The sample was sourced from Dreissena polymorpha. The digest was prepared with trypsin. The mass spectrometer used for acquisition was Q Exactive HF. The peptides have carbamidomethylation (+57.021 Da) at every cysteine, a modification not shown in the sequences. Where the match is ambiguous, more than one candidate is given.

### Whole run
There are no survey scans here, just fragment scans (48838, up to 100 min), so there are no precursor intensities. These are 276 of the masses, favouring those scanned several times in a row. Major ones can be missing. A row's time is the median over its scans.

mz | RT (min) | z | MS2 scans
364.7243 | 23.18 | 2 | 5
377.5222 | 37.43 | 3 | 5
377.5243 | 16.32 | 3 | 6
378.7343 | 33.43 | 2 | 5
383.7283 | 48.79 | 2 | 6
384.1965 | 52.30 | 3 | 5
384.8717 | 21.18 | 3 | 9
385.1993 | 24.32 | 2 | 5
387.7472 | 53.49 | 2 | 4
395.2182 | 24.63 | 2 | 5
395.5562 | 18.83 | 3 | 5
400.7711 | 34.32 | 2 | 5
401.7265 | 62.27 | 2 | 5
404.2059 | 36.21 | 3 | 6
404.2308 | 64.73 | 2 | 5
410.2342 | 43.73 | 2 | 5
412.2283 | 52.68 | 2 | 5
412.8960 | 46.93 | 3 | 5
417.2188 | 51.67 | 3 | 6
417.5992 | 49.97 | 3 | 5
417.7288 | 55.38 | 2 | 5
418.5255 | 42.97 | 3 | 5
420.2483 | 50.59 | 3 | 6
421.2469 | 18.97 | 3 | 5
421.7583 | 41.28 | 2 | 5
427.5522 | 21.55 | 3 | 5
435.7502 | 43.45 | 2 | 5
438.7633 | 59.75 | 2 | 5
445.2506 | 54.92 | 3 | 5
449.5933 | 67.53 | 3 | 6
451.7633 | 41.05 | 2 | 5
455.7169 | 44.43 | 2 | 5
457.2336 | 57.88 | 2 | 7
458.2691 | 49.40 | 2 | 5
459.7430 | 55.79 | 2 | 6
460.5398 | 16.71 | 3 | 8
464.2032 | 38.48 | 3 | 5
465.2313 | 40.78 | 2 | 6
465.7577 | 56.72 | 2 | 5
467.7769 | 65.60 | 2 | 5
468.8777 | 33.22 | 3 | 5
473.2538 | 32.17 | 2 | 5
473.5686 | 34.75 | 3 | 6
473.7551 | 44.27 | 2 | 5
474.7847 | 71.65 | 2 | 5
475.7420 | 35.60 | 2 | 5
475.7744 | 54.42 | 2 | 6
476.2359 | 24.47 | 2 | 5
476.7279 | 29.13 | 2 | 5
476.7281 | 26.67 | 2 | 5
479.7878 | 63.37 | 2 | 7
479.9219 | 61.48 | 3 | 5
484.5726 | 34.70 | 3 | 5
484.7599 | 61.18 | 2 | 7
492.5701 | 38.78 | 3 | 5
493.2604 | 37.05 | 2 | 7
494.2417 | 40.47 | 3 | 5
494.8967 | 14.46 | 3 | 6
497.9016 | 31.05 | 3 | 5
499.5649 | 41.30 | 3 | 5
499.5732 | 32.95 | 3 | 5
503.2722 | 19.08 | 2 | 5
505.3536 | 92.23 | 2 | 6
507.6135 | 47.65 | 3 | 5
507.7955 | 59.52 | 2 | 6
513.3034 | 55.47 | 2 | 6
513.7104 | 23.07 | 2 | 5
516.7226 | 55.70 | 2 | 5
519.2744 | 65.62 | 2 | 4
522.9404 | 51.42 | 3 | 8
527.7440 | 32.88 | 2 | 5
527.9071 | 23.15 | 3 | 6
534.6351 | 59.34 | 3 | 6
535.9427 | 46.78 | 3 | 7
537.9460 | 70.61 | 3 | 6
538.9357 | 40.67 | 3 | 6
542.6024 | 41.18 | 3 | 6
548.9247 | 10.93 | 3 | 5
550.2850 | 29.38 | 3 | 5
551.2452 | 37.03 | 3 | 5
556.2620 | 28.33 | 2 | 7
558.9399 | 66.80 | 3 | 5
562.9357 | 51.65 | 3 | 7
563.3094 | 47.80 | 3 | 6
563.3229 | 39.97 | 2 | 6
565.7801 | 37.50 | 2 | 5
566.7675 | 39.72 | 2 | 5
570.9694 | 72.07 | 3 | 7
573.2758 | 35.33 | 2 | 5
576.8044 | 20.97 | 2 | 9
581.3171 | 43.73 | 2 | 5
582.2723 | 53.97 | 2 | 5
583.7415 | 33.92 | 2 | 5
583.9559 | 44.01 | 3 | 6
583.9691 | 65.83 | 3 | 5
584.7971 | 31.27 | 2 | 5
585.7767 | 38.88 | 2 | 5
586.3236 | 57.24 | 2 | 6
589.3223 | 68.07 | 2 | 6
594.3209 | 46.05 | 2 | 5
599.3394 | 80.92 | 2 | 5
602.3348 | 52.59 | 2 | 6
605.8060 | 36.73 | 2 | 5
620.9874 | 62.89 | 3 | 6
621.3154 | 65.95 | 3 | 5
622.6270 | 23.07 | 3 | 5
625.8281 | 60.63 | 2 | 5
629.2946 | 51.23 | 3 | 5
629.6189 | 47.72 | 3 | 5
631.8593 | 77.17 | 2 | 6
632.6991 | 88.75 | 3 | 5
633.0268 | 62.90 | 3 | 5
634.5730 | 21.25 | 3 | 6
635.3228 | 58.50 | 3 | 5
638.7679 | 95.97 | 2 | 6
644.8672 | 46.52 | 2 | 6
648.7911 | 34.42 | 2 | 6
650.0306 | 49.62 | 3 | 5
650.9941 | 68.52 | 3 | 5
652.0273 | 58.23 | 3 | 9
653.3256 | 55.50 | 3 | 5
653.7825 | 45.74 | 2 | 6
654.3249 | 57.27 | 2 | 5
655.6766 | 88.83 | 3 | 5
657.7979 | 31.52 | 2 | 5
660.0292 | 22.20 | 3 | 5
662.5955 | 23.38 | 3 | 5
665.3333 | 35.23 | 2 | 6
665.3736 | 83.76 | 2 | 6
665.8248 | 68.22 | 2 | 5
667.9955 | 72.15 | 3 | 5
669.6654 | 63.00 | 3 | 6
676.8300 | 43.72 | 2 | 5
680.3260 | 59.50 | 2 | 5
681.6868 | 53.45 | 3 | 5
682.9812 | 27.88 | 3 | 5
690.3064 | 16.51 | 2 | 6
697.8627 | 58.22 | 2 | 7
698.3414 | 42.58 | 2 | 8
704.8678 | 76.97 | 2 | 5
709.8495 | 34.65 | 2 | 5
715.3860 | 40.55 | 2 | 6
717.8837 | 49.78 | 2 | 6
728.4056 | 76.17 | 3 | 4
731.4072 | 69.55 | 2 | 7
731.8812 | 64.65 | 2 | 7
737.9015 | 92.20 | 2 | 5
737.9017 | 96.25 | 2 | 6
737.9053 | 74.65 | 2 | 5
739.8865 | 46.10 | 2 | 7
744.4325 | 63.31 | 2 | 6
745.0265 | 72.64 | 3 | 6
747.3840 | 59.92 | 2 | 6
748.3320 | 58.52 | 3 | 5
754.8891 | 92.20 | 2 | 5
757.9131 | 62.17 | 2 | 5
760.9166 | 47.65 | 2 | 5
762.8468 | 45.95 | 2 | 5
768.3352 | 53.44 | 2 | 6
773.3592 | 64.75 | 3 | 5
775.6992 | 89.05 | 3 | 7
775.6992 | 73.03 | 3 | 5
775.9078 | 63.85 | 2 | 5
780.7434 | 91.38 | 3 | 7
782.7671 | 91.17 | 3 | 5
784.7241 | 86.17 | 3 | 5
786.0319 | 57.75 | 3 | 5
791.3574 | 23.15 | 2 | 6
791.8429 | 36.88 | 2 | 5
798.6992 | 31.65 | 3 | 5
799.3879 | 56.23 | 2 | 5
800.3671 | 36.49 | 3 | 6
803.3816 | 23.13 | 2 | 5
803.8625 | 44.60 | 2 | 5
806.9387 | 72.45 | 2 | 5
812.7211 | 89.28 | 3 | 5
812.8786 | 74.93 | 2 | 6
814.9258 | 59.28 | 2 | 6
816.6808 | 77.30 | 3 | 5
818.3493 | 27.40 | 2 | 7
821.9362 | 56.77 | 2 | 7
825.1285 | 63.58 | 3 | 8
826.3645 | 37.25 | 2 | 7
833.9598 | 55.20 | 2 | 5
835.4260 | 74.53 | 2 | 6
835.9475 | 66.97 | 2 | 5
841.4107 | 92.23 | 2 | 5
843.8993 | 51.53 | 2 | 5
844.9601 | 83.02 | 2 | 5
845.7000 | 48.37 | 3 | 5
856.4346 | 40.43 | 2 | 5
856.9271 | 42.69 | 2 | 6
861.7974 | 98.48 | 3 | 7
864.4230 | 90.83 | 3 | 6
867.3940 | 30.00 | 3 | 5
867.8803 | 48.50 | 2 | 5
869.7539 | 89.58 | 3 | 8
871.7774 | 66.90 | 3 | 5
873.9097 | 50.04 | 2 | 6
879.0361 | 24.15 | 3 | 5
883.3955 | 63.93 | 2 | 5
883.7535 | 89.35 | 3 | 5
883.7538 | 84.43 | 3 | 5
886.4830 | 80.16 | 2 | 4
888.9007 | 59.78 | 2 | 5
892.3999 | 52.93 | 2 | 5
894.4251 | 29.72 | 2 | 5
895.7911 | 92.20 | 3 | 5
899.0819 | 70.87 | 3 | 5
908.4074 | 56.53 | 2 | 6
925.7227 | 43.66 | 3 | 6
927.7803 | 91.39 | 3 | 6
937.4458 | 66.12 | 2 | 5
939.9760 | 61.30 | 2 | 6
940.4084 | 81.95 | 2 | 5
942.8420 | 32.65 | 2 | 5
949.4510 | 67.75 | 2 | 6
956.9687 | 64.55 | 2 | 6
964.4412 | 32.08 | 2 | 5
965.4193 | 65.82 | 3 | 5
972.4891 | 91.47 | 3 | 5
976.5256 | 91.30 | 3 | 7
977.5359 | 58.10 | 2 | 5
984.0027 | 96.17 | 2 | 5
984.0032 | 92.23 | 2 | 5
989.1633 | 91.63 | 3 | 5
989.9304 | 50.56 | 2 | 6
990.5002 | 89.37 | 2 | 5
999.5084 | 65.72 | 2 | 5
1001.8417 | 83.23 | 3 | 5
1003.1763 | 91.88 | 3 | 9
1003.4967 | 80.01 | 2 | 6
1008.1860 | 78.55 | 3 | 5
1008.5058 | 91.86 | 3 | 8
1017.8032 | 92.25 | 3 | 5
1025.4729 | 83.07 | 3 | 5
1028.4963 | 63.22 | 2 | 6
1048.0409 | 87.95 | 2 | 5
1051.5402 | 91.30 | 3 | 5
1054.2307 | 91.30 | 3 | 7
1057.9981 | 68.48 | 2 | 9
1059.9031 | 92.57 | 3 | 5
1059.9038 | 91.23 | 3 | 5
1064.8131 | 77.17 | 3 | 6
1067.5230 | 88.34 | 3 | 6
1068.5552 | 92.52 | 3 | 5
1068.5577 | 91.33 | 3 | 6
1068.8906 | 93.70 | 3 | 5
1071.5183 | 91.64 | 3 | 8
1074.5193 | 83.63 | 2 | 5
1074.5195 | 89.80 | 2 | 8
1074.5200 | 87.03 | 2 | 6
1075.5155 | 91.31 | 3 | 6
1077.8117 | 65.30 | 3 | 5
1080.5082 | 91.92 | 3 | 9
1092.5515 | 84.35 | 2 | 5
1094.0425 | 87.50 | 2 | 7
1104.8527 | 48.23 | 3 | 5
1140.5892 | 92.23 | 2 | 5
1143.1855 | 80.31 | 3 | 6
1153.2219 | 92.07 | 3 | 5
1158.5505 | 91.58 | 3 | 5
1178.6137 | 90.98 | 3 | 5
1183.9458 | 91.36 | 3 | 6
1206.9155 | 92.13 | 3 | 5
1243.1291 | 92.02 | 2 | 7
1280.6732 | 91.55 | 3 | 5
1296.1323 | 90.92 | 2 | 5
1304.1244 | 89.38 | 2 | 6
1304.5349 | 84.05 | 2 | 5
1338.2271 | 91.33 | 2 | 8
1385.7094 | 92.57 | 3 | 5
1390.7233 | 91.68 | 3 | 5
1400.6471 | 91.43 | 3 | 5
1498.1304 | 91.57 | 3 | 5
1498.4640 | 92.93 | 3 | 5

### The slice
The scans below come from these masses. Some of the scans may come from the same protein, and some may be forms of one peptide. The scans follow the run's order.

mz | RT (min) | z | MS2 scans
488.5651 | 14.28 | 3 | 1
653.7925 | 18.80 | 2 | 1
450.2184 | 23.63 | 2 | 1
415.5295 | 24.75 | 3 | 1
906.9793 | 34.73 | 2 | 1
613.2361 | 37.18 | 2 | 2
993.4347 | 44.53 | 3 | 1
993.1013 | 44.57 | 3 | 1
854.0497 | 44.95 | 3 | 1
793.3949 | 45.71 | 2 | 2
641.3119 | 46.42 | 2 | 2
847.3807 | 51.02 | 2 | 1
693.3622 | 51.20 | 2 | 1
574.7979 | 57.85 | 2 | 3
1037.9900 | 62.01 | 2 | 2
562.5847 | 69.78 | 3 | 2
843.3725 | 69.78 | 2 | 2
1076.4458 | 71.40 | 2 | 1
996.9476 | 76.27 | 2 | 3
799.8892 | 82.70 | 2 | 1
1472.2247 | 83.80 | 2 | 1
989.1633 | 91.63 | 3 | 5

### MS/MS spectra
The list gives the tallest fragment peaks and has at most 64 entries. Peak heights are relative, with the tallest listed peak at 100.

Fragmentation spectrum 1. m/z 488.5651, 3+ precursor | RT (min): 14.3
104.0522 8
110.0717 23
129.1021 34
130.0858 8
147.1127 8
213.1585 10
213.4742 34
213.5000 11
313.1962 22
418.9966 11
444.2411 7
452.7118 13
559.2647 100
Top hit: RGVMDPNECKEK isolated at M+1, 90%
Labelled peaks: imm(M) at 104.05, y1-18 at 129.10, y1-17 at 130.09, y1 at 147.11, b3 at 313.20, b4 at 444.24, y7(2+) at 452.71, b5 at 559.26

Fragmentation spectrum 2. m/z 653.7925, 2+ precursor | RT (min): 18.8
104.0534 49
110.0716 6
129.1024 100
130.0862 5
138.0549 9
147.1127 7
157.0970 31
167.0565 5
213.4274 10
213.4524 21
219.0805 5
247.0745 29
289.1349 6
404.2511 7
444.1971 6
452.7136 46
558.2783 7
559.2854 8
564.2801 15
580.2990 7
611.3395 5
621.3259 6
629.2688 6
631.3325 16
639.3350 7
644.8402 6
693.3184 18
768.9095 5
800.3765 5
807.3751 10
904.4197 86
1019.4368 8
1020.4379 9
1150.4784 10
Top hit: GVMDPNECKEK, 99%
Labelled peaks: imm(M) at 104.05, a2 at 129.10, y1-17 at 130.09, y1 at 147.11, b2 at 157.10, int. MD-28 at 219.08, int. MD at 247.07, int. CK at 289.13, y3 at 404.25, y7-17(2+) at 444.20, y7(2+) at 452.71, y4 at 564.28, int. PNECK at 629.27, y5 at 693.32, y6 at 807.38, y7 at 904.42, y8 at 1019.44, y8 M+1 at 1020.44, y9 at 1150.48

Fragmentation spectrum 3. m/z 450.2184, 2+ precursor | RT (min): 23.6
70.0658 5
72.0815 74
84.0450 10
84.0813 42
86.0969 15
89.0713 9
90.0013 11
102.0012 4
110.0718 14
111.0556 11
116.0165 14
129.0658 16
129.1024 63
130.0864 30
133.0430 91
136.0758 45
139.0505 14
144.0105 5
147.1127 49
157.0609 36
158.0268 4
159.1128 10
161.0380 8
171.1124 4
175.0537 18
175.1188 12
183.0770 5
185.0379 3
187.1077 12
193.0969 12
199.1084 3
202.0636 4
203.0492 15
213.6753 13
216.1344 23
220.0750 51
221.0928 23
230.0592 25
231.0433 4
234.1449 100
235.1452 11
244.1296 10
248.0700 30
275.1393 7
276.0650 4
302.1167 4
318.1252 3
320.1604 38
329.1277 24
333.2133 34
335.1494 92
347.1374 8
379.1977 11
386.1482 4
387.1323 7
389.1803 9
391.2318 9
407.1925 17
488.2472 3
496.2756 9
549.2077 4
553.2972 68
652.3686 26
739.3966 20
Top hit: CSVGYVSK, 99%
Labelled peaks: imm(V) at 72.08, imm(K-17) at 84.08, y1-18 at 129.10, y1-17 at 130.09, a1 at 133.04, imm(Y) at 136.08, y1 at 147.11, int. SV-28 at 159.11, int. SV at 187.11, int. GY-28 at 193.10, y2-18 at 216.13, a2 at 220.08, int. GY at 221.09, b2-18 at 230.06, y2 at 234.14, int. SVG at 244.13, b2 at 248.07, int. VGY at 320.16, b3-18 at 329.13, y3 at 333.21, b3 at 347.14, b4-18 at 386.15, int. SVGY at 407.19, y4 at 496.28, b5-18 at 549.21, y5 at 553.30, y6 at 652.37, y7 at 739.40

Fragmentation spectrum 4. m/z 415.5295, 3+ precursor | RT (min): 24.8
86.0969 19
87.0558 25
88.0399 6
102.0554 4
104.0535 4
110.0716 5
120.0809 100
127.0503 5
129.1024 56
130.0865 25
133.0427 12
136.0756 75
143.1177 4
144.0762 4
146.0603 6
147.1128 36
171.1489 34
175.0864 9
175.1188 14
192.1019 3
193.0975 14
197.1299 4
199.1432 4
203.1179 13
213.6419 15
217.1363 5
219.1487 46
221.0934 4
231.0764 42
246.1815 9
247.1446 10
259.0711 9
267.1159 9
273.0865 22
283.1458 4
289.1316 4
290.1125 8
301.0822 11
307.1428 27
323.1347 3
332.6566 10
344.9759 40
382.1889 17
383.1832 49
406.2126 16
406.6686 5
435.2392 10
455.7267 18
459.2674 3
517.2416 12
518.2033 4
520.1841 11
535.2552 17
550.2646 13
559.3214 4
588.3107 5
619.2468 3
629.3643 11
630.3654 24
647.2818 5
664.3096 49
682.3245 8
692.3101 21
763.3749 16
Top hit: NGYFVNDKCK, 99%
Labelled peaks: a1 at 87.06, imm(D) at 88.04, imm(F) at 120.08, y1-18 at 129.10, y1-17 at 130.09, imm(C(cam)) at 133.04, imm(Y) at 136.08, a2 at 144.08, y1 at 147.11, int. GY-28 at 193.10, int. FV-28 at 219.15, int. GY at 221.09, int. FV at 247.14, y2-18 at 289.13, y2-17 at 290.11, y2 at 307.14, y5(2+) at 332.66, y6(2+) at 382.19, y3 at 435.24, y7(2+) at 455.73, int. NDKC at 518.20, y4 at 550.26, y5-17 at 647.28, y5 at 664.31, y6 at 763.37

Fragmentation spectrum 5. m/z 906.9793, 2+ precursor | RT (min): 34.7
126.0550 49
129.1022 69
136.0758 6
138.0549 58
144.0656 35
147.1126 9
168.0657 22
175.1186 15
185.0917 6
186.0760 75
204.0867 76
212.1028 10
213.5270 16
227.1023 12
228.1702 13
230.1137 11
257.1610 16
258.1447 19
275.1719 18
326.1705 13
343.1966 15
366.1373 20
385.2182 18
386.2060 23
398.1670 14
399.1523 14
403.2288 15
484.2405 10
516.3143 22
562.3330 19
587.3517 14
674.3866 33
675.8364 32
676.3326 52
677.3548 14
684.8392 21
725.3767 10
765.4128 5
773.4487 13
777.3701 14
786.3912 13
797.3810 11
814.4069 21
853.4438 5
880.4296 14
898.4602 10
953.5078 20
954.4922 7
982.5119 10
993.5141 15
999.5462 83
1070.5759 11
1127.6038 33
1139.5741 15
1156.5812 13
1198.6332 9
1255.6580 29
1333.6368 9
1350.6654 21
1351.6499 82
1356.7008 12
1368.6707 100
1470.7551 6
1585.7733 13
Top hit: VKDNTGAGAPEVSALQQK, 99%
Labelled peaks: y1-18 at 129.10, y1 at 147.11, int. TGA-18 at 212.10, b2 at 228.17, int. TGA at 230.11, y2-18 at 257.16, y2-17 at 258.14, y2 at 275.17, b3-17 at 326.17, b3 at 343.20, y3-18 at 385.22, y3-17 at 386.21, y3 at 403.23, int. PEVSA at 484.24, y4 at 516.31, y5 at 587.35, y6 at 674.39, y7 at 773.45, b9-17 at 797.38, b9 at 814.41, parent-17(2+) at 898.46, y9-17 at 982.51, y9 at 999.55, y10 at 1070.58, y11 at 1127.60, b12 at 1139.57, y12 at 1198.63, y13 at 1255.66, y14 at 1356.70, y15 at 1470.76, y16 at 1585.77

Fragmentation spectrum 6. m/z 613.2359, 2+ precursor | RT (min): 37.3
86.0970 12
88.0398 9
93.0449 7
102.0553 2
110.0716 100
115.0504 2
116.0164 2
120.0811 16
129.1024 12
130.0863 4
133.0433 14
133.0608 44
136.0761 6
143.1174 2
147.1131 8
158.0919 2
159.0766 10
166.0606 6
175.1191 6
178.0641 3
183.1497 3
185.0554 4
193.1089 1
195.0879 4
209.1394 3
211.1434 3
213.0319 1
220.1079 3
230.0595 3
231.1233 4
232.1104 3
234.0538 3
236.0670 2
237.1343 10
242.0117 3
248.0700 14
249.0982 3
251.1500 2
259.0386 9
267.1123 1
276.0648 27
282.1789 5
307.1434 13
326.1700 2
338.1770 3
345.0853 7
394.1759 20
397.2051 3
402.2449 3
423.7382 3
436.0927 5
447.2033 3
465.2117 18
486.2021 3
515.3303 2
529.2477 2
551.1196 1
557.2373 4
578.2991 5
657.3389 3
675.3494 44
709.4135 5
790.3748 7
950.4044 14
Top hit: DCCDPLASCK, 99%
Labelled peaks: imm(L/I) at 86.10, a1 at 88.04, y1-18 at 129.10, y1-17 at 130.09, imm(C(cam)) at 133.04, y1 at 147.11, a2 at 248.07, b2 at 276.06, int. PLA at 282.18, y2 at 307.14, int. DPL at 326.17, y6(2+) at 338.18, y3 at 394.18, int. DPLA at 397.21, b3 at 436.09, y4-18 at 447.20, y4 at 465.21, int. CDPL at 486.20, b4 at 551.12, y5 at 578.30, y6-18 at 657.34, y6 at 675.35, y7 at 790.37, y8 at 950.40

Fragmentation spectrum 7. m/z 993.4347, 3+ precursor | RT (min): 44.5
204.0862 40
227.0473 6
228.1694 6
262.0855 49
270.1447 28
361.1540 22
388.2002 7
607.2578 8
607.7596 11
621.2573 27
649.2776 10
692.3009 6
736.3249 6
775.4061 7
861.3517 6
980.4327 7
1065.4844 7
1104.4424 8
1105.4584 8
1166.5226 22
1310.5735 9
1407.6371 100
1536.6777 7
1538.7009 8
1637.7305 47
Top hit: TCVKCPDENHVTEPGSTSIEQCLCR isolated at M+1, 99%
Labelled peaks: int. VK at 228.17, b2 at 262.09, b3 at 361.15, int. CVK at 388.20, b10(2+) at 621.26, b5 at 649.28, int. PDENHV at 692.30, y5 at 736.32, b7 at 861.35, y8 at 1065.48, b9 at 1104.44, y9 at 1166.52, y11 at 1310.57, y12 at 1407.64, y13 at 1536.68, y14 at 1637.73

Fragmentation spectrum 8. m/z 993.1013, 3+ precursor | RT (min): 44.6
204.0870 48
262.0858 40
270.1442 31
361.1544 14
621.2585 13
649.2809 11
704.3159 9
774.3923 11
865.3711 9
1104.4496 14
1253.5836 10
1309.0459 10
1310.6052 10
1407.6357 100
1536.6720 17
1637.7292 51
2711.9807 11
Top hit: TCVKCPDENHVTEPGSTSIEQCLCR, 90%
Labelled peaks: b2 at 262.09, b3 at 361.15, b10(2+) at 621.26, b5 at 649.28, y12(2+) at 704.32, y6 at 865.37, b9 at 1104.45, y10 at 1253.58, y11 at 1310.61, y12 at 1407.64, y13 at 1536.67, y14 at 1637.73

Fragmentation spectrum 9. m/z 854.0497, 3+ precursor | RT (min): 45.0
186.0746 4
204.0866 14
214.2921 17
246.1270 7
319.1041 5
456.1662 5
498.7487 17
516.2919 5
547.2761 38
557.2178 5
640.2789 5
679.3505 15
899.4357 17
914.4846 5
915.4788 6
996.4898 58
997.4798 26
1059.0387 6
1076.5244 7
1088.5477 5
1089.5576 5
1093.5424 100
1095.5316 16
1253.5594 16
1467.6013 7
Top hit: CGTHTGKYECLCPPGYYGNGLR, 90%
Labelled peaks: b3 at 319.10, b4 at 456.17, y9(2+) at 498.75, y5 at 516.29, y10(2+) at 547.28, b5 at 557.22, y6 at 679.35, y8 at 899.44, y9 at 996.49, y10-17 at 1076.52, y10 at 1093.54, y11 at 1253.56, b12 at 1467.60

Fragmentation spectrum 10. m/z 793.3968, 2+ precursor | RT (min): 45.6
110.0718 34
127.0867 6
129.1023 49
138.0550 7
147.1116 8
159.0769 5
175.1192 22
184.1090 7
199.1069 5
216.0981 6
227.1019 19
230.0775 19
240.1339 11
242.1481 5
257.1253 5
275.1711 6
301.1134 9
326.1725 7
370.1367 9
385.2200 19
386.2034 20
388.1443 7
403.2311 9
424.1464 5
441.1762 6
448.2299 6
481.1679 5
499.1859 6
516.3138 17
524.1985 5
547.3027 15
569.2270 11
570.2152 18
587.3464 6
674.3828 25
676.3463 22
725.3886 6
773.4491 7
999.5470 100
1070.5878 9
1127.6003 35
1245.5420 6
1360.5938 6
Compared with scan 5, the neutral mass is about 227.16 Da lighter. Recurring here: scan 5's y3, y4, y5, y6, y7, y9, y10 and y11.
Top hit: DNTGAGAPEVSALQQK, 99%
Labelled peaks: y1-18 at 129.10, y1 at 147.11, int. TG at 159.08, int. PE-28 at 199.11, int. NT at 216.10, int. PE at 227.10, b2 at 230.08, int. LQ at 242.15, int. QQ at 257.13, y2 at 275.17, int. PEV at 326.17, b4-18 at 370.14, y3-18 at 385.22, y3-17 at 386.20, b4 at 388.14, y3 at 403.23, b5-18 at 441.18, b6-17 at 499.19, y4 at 516.31, b7-18 at 569.23, b7-17 at 570.22, y5 at 587.35, y6 at 674.38, y7 at 773.45, y9 at 999.55, y10 at 1070.59, y11 at 1127.60

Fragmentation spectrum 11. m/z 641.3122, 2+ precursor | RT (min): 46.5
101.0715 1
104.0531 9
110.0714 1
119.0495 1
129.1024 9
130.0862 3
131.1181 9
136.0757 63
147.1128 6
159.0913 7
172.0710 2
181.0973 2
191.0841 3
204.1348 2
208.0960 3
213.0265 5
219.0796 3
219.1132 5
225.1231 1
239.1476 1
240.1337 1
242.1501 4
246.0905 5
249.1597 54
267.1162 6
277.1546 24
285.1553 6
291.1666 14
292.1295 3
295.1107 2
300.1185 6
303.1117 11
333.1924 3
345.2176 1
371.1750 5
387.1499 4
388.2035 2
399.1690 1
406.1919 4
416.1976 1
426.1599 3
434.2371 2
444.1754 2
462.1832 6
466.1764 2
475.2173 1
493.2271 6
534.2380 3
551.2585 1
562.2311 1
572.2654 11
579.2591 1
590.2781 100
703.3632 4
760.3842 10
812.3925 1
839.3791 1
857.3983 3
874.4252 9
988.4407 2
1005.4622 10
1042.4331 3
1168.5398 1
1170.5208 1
Top hit: IYMNGIPSDSGK, 99%
Labelled peaks: imm(M) at 104.05, y1-18 at 129.10, y1-17 at 130.09, imm(Y) at 136.08, y1 at 147.11, int. NG at 172.07, y2 at 204.13, int. MN at 246.09, a2 at 249.16, int. YM-28 at 267.12, b2 at 277.15, int. NGI at 285.16, y3 at 291.17, int. YM at 295.11, int. PSD at 300.12, int. MNG at 303.11, int. PSDS at 387.15, y4 at 406.19, int. MNGI at 416.20, int. PSDSG at 444.18, int. YMNG at 466.18, y5-18 at 475.22, y5 at 493.23, b5-17 at 562.23, y6-18 at 572.27, b5 at 579.26, y6 at 590.28, y7 at 703.36, y8 at 760.38, y9-17 at 857.40, y9 at 874.43, y10-17 at 988.44, y10 at 1005.46, y11 at 1168.54

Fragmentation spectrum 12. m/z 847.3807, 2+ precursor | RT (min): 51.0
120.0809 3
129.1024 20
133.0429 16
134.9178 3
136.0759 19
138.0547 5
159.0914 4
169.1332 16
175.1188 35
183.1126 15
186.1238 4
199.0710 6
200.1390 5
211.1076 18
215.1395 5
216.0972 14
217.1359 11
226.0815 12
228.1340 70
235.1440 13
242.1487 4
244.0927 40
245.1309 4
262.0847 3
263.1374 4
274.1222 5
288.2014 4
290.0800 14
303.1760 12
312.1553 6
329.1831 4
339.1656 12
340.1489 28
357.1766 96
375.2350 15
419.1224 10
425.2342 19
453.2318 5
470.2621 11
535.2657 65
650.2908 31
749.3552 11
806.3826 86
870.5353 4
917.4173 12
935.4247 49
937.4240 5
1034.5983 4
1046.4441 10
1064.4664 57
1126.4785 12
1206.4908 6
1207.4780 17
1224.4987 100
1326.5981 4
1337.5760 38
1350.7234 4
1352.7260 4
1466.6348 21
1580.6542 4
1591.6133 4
Top hit: INELCEEGVDCSIR, 99%
Labelled peaks: imm(C(cam)) at 133.04, y1 at 175.12, a2 at 200.14, b2-17 at 211.11, int. NE-28 at 216.10, int. NE-18 at 226.08, b2 at 228.13, int. NE at 244.09, int. CE-28 at 262.08, int. LC at 274.12, y2 at 288.20, int. CE at 290.08, a3 at 329.18, b3-18 at 339.17, b3-17 at 340.15, b3 at 357.18, y3 at 375.24, int. CEE at 419.12, b4-17 at 453.23, b4 at 470.26, y4 at 535.27, y5 at 650.29, y6 at 749.36, y7 at 806.38, y8-18 at 917.42, y8 at 935.42, y9 at 1064.47, y10-18 at 1206.49, y10-17 at 1207.48, y10 at 1224.50, y11 at 1337.58, y12 at 1466.63, y13 at 1580.65

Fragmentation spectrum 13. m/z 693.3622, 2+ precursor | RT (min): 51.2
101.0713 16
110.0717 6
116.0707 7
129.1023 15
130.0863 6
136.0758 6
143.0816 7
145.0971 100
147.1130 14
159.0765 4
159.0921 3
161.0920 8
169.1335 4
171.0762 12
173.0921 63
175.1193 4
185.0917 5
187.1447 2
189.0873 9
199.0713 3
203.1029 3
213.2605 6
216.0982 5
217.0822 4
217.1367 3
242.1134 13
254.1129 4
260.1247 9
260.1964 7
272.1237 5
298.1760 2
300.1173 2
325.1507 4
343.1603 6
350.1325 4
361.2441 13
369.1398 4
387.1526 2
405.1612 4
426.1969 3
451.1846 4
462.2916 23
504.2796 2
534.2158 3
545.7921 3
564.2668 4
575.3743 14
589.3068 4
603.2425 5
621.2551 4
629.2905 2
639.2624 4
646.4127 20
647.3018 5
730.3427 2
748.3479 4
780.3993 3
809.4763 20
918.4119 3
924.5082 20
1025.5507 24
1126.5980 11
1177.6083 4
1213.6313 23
Top hit: TASTTDYALTTIK, 99%
Labelled peaks: y1-18 at 129.10, y1-17 at 130.09, imm(Y) at 136.08, a2 at 145.10, y1 at 147.11, int. AS at 159.08, int. ST-28 at 161.09, int. ST-18 at 171.08, b2 at 173.09, int. TT-18 at 185.09, int. ST at 189.09, int. TD-18 at 199.07, int. TT at 203.10, int. TD at 217.08, b3-18 at 242.11, b3 at 260.12, y2 at 260.20, b4-18 at 343.16, int. DYA at 350.13, y3 at 361.24, int. STTD at 405.16, int. TDYA at 451.18, y4 at 462.29, y5 at 575.37, y6 at 646.41, y7 at 809.48, y8 at 924.51, y9 at 1025.55, y10 at 1126.60, y11 at 1213.63

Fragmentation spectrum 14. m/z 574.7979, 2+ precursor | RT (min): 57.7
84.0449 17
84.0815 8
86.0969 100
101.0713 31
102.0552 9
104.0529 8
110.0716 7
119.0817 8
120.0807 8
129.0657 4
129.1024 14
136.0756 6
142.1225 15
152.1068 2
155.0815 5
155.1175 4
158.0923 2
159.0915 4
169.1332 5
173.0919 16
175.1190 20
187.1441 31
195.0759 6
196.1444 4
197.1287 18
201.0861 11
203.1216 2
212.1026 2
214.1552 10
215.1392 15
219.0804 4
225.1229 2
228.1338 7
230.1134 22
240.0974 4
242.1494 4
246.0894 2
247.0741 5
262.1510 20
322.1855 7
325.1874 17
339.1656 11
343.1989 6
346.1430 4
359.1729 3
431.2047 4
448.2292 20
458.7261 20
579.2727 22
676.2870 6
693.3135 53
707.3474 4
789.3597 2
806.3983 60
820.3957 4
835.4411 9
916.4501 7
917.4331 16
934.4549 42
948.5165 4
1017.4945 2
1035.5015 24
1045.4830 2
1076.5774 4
Top hit: ITQLNMWSR, 99%
Labelled peaks: imm(Q-17) at 84.04, imm(L/I) at 86.10, imm(Q) at 101.07, imm(M) at 104.05, y1-17 at 158.09, imm(W) at 159.09, y1 at 175.12, a2 at 187.14, b2-18 at 197.13, int. TQ-18 at 212.10, int. QL-28 at 214.16, b2 at 215.14, int. LN at 228.13, int. TQ at 230.11, int. QL at 242.15, int. NM at 246.09, y2 at 262.15, b3-18 at 325.19, b3 at 343.20, int. LNM at 359.17, y3-17 at 431.20, y3 at 448.23, y7-18(2+) at 458.73, y4 at 579.27, y5-17 at 676.29, y5 at 693.31, y6 at 806.40, y7-18 at 916.45, y7-17 at 917.43, y7 at 934.45, y8-18 at 1017.49, y8 at 1035.50

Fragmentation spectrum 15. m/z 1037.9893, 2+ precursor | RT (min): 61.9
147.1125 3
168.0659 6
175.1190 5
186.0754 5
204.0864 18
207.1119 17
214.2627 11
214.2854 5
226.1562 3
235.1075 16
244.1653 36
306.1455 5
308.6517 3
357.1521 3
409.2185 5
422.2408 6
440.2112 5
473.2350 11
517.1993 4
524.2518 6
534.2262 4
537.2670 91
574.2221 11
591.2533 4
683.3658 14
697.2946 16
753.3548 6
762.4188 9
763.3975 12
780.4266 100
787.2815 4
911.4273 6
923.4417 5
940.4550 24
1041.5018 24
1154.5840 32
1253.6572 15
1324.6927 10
Top hit: SFANNGCAVLTCPPLNDPK, 99%
Labelled peaks: y1 at 147.11, a2 at 207.11, y2-18 at 226.16, b2 at 235.11, y2 at 244.17, b3 at 306.15, int. ANNG at 357.15, int. PPLN at 422.24, int. PLND at 440.21, y4 at 473.24, b5-17 at 517.20, b5 at 534.23, int. PPLND at 537.27, b6-17 at 574.22, b6 at 591.25, y6 at 683.37, y7-18 at 762.42, y7-17 at 763.40, y7 at 780.43, y8 at 940.46, y9 at 1041.50, y10 at 1154.58, y11 at 1253.66, y12 at 1324.69

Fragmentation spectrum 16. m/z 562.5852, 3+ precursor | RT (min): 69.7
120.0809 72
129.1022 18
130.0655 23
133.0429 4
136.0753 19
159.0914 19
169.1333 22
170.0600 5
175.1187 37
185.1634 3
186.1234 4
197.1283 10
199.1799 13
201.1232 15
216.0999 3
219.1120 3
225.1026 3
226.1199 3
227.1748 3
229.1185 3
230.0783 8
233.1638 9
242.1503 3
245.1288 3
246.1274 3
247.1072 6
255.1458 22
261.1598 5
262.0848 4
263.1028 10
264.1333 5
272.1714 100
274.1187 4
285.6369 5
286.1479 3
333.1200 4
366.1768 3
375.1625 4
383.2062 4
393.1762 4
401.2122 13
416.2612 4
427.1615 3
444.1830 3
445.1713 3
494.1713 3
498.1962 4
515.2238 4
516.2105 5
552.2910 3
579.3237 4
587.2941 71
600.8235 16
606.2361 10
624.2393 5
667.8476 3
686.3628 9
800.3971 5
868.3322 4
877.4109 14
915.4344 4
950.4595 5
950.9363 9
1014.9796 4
Top hit: QYTCAFDNVWEPR, 99%
Labelled peaks: imm(F) at 120.08, imm(C(cam)) at 133.04, imm(Y) at 136.08, imm(W) at 159.09, y1 at 175.12, int. AF at 219.11, int. DN at 230.08, y2-17 at 255.15, int. TC at 262.08, int. FD at 263.10, a2 at 264.13, y2 at 272.17, b2-18 at 274.12, y4-17(2+) at 285.64, int. TCA at 333.12, b3-18 at 375.16, y3-18 at 383.21, b3 at 393.18, y3 at 401.21, int. CAFD at 494.17, int. DNVW at 515.22, y4 at 587.29, b5-18 at 606.24, b5 at 624.24, y5 at 686.36, y6 at 800.40, b7-18 at 868.33, y7 at 915.43

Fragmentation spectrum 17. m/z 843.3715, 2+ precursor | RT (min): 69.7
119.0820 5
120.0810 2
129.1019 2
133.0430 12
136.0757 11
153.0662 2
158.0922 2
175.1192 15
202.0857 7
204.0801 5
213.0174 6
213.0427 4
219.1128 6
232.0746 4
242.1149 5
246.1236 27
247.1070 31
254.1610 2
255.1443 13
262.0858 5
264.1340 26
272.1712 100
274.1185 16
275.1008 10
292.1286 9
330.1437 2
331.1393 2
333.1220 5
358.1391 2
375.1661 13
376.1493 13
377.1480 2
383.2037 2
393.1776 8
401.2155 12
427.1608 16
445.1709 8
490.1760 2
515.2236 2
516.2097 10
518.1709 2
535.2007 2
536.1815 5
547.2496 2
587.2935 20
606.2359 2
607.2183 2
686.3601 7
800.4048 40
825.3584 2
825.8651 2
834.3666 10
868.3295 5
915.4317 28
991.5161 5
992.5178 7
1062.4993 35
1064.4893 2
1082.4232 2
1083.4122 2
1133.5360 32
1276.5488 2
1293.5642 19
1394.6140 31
The same neutral mass as scan 16, in a different charge state and at about the same time. The peaks in common include that scan's b3, y1, y2, y3, y4, y5, y6 and y7.
Top hit: QYTCAFDNVWEPR, 99%
Labelled peaks: imm(F) at 120.08, imm(C(cam)) at 133.04, imm(Y) at 136.08, y1-17 at 158.09, y1 at 175.12, int. CA-28 at 204.08, int. AF at 219.11, int. CA at 232.07, y2-18 at 254.16, y2-17 at 255.14, int. TC at 262.09, a2 at 264.13, y2 at 272.17, b2-18 at 274.12, b2-17 at 275.10, b2 at 292.13, int. TCA at 333.12, b3-18 at 375.17, b3-17 at 376.15, int. FDN at 377.15, y3-18 at 383.20, b3 at 393.18, y3 at 401.22, int. DNVW at 515.22, b4-18 at 535.20, b4-17 at 536.18, y4 at 587.29, b5-18 at 606.24, b5-17 at 607.22, y5 at 686.36, y6 at 800.40, parent-18(2+) at 834.37, b7-18 at 868.33, y7 at 915.43, y8 at 1062.50, b9-17 at 1082.42, y9 at 1133.54, y10-17 at 1276.55, y10 at 1293.56, y11 at 1394.61

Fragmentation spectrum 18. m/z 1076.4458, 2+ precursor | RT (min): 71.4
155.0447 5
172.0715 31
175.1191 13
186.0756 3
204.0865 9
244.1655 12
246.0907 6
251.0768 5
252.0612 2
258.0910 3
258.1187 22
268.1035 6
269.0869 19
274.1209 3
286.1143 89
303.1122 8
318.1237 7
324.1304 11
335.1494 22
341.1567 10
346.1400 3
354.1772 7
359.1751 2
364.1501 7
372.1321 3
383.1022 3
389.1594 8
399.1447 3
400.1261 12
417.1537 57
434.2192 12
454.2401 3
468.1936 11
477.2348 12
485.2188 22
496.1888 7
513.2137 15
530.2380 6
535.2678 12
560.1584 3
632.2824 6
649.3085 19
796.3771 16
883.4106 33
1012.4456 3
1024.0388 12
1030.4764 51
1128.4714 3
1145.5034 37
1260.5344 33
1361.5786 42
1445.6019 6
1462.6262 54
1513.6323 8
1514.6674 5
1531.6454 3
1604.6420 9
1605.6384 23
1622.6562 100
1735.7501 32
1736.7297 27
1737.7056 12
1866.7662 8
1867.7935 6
Top hit: NGNMICTTDDFSFNTVCR, 99%
Labelled peaks: b2-17 at 155.04, b2 at 172.07, y1 at 175.12, int. NM at 246.09, a3 at 258.12, b3-18 at 268.10, b3-17 at 269.09, int. IC at 274.12, b3 at 286.11, int. GNM at 303.11, y2-17 at 318.12, y2 at 335.15, int. NMI at 359.18, a4 at 389.16, b4-18 at 399.14, b4-17 at 400.13, b4 at 417.15, y3 at 434.22, b5-17 at 513.21, b5 at 530.24, y4 at 535.27, y5-17 at 632.28, y5 at 649.31, y6 at 796.38, y7 at 883.41, y8 at 1030.48, y9-17 at 1128.47, y9 at 1145.50, y10 at 1260.53, y11 at 1361.58, y12-17 at 1445.60, y12 at 1462.63, y13-18 at 1604.64, y13-17 at 1605.64, y13 at 1622.66, y14 at 1735.75, y15 at 1866.77

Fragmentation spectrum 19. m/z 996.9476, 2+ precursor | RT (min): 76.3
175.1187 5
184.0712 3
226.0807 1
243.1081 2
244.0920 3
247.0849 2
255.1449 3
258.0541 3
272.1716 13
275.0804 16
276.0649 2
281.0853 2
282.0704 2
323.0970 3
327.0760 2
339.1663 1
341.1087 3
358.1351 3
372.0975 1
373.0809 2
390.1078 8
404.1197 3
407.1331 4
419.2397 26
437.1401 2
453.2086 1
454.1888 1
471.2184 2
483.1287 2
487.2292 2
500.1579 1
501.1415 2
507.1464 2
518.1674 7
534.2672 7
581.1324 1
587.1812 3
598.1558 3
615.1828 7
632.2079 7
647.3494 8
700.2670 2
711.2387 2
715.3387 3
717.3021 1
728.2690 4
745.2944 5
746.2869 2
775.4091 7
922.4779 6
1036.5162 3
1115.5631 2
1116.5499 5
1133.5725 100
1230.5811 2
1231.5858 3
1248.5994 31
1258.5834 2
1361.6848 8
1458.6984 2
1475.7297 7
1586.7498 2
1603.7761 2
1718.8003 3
Top hit: NCDQNIDPNFQLDFPR, 99%
Labelled peaks: y1 at 175.12, int. QN at 243.11, int. DQ at 244.09, a2 at 247.08, y2-17 at 255.14, b2-17 at 258.05, y2 at 272.17, b2 at 275.08, int. CD at 276.06, int. DQN at 358.14, b3-18 at 372.10, b3-17 at 373.08, b3 at 390.11, int. CDQ at 404.12, y3 at 419.24, int. DQNI at 471.22, int. PNFQ at 487.23, b4-18 at 500.16, b4-17 at 501.14, b4 at 518.17, y4 at 534.27, b5-17 at 615.18, b5 at 632.21, y5 at 647.35, int. PNFQLD at 715.34, a6 at 717.30, b6-17 at 728.27, b6 at 745.29, y6 at 775.41, y7 at 922.48, y8 at 1036.52, y9-18 at 1115.56, y9-17 at 1116.55, y9 at 1133.57, y10-18 at 1230.58, y10 at 1248.60, y11 at 1361.68, y12-17 at 1458.70, y12 at 1475.73, y13-17 at 1586.75, y13 at 1603.78, y14 at 1718.80

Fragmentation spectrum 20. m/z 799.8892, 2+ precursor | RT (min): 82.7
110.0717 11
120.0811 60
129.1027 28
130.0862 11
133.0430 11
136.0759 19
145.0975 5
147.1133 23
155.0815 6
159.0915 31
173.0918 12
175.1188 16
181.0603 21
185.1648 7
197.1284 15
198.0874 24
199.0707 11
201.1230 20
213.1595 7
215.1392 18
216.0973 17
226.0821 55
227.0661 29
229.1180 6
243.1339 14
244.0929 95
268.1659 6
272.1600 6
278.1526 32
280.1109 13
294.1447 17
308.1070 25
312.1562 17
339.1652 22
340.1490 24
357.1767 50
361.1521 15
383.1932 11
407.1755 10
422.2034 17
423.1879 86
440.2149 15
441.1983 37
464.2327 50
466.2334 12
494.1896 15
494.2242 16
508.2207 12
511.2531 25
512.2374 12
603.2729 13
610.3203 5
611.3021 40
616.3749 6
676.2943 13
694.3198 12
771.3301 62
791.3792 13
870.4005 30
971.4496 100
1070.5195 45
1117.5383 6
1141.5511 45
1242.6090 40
Top hit: QDLTAVTVCFWMK, 99%
Labelled peaks: imm(F) at 120.08, y1-18 at 129.10, y1-17 at 130.09, imm(C(cam)) at 133.04, int. TA-28 at 145.10, y1 at 147.11, int. TA-18 at 155.08, imm(W) at 159.09, int. TA at 173.09, int. LT-18 at 197.13, int. VT at 201.12, int. LT at 215.14, a2 at 216.10, b2-18 at 226.08, b2-17 at 227.07, int. DL at 229.12, b2 at 244.09, int. TAV at 272.16, y2 at 278.15, int. CF-28 at 280.11, int. CF at 308.11, b3-18 at 339.17, b3-17 at 340.15, b3 at 357.18, int. TVC at 361.15, int. VCF at 407.18, b4-18 at 440.21, b4-17 at 441.20, y3 at 464.23, int. CFW at 494.19, int. TVCF at 508.22, b5-18 at 511.25, b5-17 at 512.24, b6-18 at 610.32, y4 at 611.30, y5 at 771.33, parent-17(2+) at 791.38, y6 at 870.40, y7 at 971.45, y8 at 1070.52, b10-18 at 1117.54, y9 at 1141.55, y10 at 1242.61

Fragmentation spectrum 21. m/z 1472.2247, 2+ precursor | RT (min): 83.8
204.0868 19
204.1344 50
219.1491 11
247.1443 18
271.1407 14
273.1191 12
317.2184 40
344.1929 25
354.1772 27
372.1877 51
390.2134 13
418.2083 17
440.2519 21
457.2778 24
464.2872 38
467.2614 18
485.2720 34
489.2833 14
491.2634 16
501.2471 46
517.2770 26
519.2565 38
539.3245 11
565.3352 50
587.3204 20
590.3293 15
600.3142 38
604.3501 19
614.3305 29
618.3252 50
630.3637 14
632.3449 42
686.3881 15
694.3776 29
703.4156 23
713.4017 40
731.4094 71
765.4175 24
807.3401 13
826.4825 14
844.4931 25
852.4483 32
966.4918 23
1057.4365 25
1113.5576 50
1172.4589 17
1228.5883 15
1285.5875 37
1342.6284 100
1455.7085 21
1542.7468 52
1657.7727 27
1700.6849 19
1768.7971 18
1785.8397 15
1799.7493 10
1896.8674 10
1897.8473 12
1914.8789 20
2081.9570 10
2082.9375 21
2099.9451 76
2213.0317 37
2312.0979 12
Top hit: ITGGGVFVIGQEQDSLGGDFNSAETFIGK, 99%
Labelled peaks: y2 at 204.13, int. VF-28 at 219.15, int. VF at 247.14, int. GGGV at 271.14, int. NSA at 273.12, y3 at 317.22, a6 at 457.28, y4 at 464.29, b6-18 at 467.26, b6 at 485.27, y5 at 565.34, a7 at 604.35, b7-18 at 614.33, b7 at 632.34, y6 at 694.38, a8 at 703.42, b8-18 at 713.40, b8 at 731.41, y7 at 765.42, b9-18 at 826.48, b9 at 844.49, y8 at 852.45, y9 at 966.49, y10 at 1113.56, y11 at 1228.59, y13 at 1342.63, y14 at 1455.71, y15 at 1542.75, y16 at 1657.77, y17-17 at 1768.80, y17 at 1785.84, y18-18 at 1896.87, y18-17 at 1897.85, y18 at 1914.88, y20-18 at 2081.96, y20-17 at 2082.94, y20 at 2099.95, y21 at 2213.03, y22 at 2312.10

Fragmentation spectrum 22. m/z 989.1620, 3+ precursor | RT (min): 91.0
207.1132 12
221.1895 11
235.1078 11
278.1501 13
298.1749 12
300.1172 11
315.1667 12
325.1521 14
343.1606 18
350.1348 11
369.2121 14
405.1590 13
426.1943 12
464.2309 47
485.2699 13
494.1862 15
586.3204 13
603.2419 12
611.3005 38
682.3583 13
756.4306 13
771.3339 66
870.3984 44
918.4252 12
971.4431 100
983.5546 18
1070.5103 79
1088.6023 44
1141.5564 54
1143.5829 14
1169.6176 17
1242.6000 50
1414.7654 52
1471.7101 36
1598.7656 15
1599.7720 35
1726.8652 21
Relative to scan 20, this peptide measures about 1366.70 Da heavier. Recurring here: that scan's y3, y4, y5, y6, y7, y8, y9 and y10.
Top hit: TASTTDYALTTIKQDLTAVTVCFWMK, 90%
Labelled peaks: int. YA-28 at 207.11, int. YA at 235.11, y2 at 278.15, b4-18 at 343.16, int. DYA at 350.13, int. STTD at 405.16, y3 at 464.23, int. IKQD at 485.27, int. CFW at 494.19, y4 at 611.30, y5 at 771.33, y6 at 870.40, y7 at 971.44, y8 at 1070.51, y9 at 1141.56, y10 at 1242.60, y13 at 1598.77, y14 at 1726.87

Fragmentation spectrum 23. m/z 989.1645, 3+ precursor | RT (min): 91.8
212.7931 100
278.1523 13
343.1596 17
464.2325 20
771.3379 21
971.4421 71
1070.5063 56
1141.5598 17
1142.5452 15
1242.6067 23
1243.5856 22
Same precursor as scan 22. The peaks in common include scan 22's y2, y3, y5, y7, y8, y9 and y10.
Top hit: TASTTDYALTTIKQDLTAVTVCFWMK, 90%
Labelled peaks: y2 at 278.15, b4-18 at 343.16, y3 at 464.23, y5 at 771.34, y7 at 971.44, y8 at 1070.51, y9 at 1141.56, y10 at 1242.61

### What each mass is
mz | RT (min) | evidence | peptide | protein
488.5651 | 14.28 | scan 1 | RGVMDPNECKEK isolated at M+1 | Sushi, von Willebrand factor type A, EGF and pentraxin domain-containing protein 1 (A0A9D3Y9T2)
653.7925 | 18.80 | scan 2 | GVMDPNECKEK | Sushi, von Willebrand factor type A, EGF and pentraxin domain-containing protein 1 (A0A9D3Y9T2)
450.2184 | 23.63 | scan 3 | CSVGYVSK | Sushi, von Willebrand factor type A, EGF and pentraxin domain-containing protein 1 (A0A9D3Y9T2)
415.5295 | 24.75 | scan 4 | NGYFVNDKCK | Sushi, von Willebrand factor type A, EGF and pentraxin domain-containing protein 1 (A0A9D3Y9T2)
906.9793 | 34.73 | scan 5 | VKDNTGAGAPEVSALQQK | Sushi, von Willebrand factor type A, EGF and pentraxin domain-containing protein 1 (A0A9D3Y9T2)
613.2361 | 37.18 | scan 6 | DCCDPLASCK | Sushi, von Willebrand factor type A, EGF and pentraxin domain-containing protein 1 (A0A9D3Y9T2)
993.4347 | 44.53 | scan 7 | TCVKCPDENHVTEPGSTSIEQCLCR isolated at M+1 | Sushi, von Willebrand factor type A, EGF and pentraxin domain-containing protein 1 (A0A9D3Y9T2)
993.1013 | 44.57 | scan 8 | TCVKCPDENHVTEPGSTSIEQCLCR | Sushi, von Willebrand factor type A, EGF and pentraxin domain-containing protein 1 (A0A9D3Y9T2)
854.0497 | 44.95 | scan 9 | CGTHTGKYECLCPPGYYGNGLR | Sushi, von Willebrand factor type A, EGF and pentraxin domain-containing protein 1 (A0A9D3Y9T2)
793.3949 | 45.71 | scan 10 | DNTGAGAPEVSALQQK | Sushi, von Willebrand factor type A, EGF and pentraxin domain-containing protein 1 (A0A9D3Y9T2)
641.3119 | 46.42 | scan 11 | IYMNGIPSDSGK | Sushi, von Willebrand factor type A, EGF and pentraxin domain-containing protein 1 (A0A9D3Y9T2)
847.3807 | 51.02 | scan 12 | INELCEEGVDCSIR | Sushi, von Willebrand factor type A, EGF and pentraxin domain-containing protein 1 (A0A9D3Y9T2)
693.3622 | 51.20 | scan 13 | TASTTDYALTTIK | Sushi, von Willebrand factor type A, EGF and pentraxin domain-containing protein 1 (A0A9D3Y9T2)
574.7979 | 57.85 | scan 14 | ITQLNMWSR | Sushi, von Willebrand factor type A, EGF and pentraxin domain-containing protein 1 (A0A9D3Y9T2)
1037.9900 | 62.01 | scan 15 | SFANNGCAVLTCPPLNDPK | Sushi, von Willebrand factor type A, EGF and pentraxin domain-containing protein 1 (A0A9D3Y9T2)
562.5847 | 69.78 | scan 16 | QYTCAFDNVWEPR | Sushi, von Willebrand factor type A, EGF and pentraxin domain-containing protein 1 (A0A9D3Y9T2)
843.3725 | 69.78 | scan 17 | QYTCAFDNVWEPR | Sushi, von Willebrand factor type A, EGF and pentraxin domain-containing protein 1 (A0A9D3Y9T2)
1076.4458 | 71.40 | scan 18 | NGNMICTTDDFSFNTVCR | Sushi, von Willebrand factor type A, EGF and pentraxin domain-containing protein 1 (A0A9D3Y9T2)
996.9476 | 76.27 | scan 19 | NCDQNIDPNFQLDFPR | Sushi, von Willebrand factor type A, EGF and pentraxin domain-containing protein 1 (A0A9D3Y9T2)
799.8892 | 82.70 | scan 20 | QDLTAVTVCFWMK | Sushi, von Willebrand factor type A, EGF and pentraxin domain-containing protein 1 (A0A9D3Y9T2)
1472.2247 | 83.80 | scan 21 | ITGGGVFVIGQEQDSLGGDFNSAETFIGK | Sushi, von Willebrand factor type A, EGF and pentraxin domain-containing protein 1 (A0A9D3Y9T2)
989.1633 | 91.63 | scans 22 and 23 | TASTTDYALTTIKQDLTAVTVCFWMK | Sushi, von Willebrand factor type A, EGF and pentraxin domain-containing protein 1 (A0A9D3Y9T2)

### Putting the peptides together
- Scans 1, 2, 3, 4, 5, 6, 7, 8, 9, 10, 11, 12, 13, 14, 15, 16, 17, 18, 19, 20, 21, 22 and 23: 20 peptides of Sushi, von Willebrand factor type A, EGF and pentraxin domain-containing protein 1 (DPMN_082738, A0A9D3Y9T2). These scans cover residues 286-317, 339-363, 368-396, 447-464, 765-777, 829-842, 902-919, 1074-1093, 1387-1428, 1494-1505 and 1513-1550 of its 3661 residues.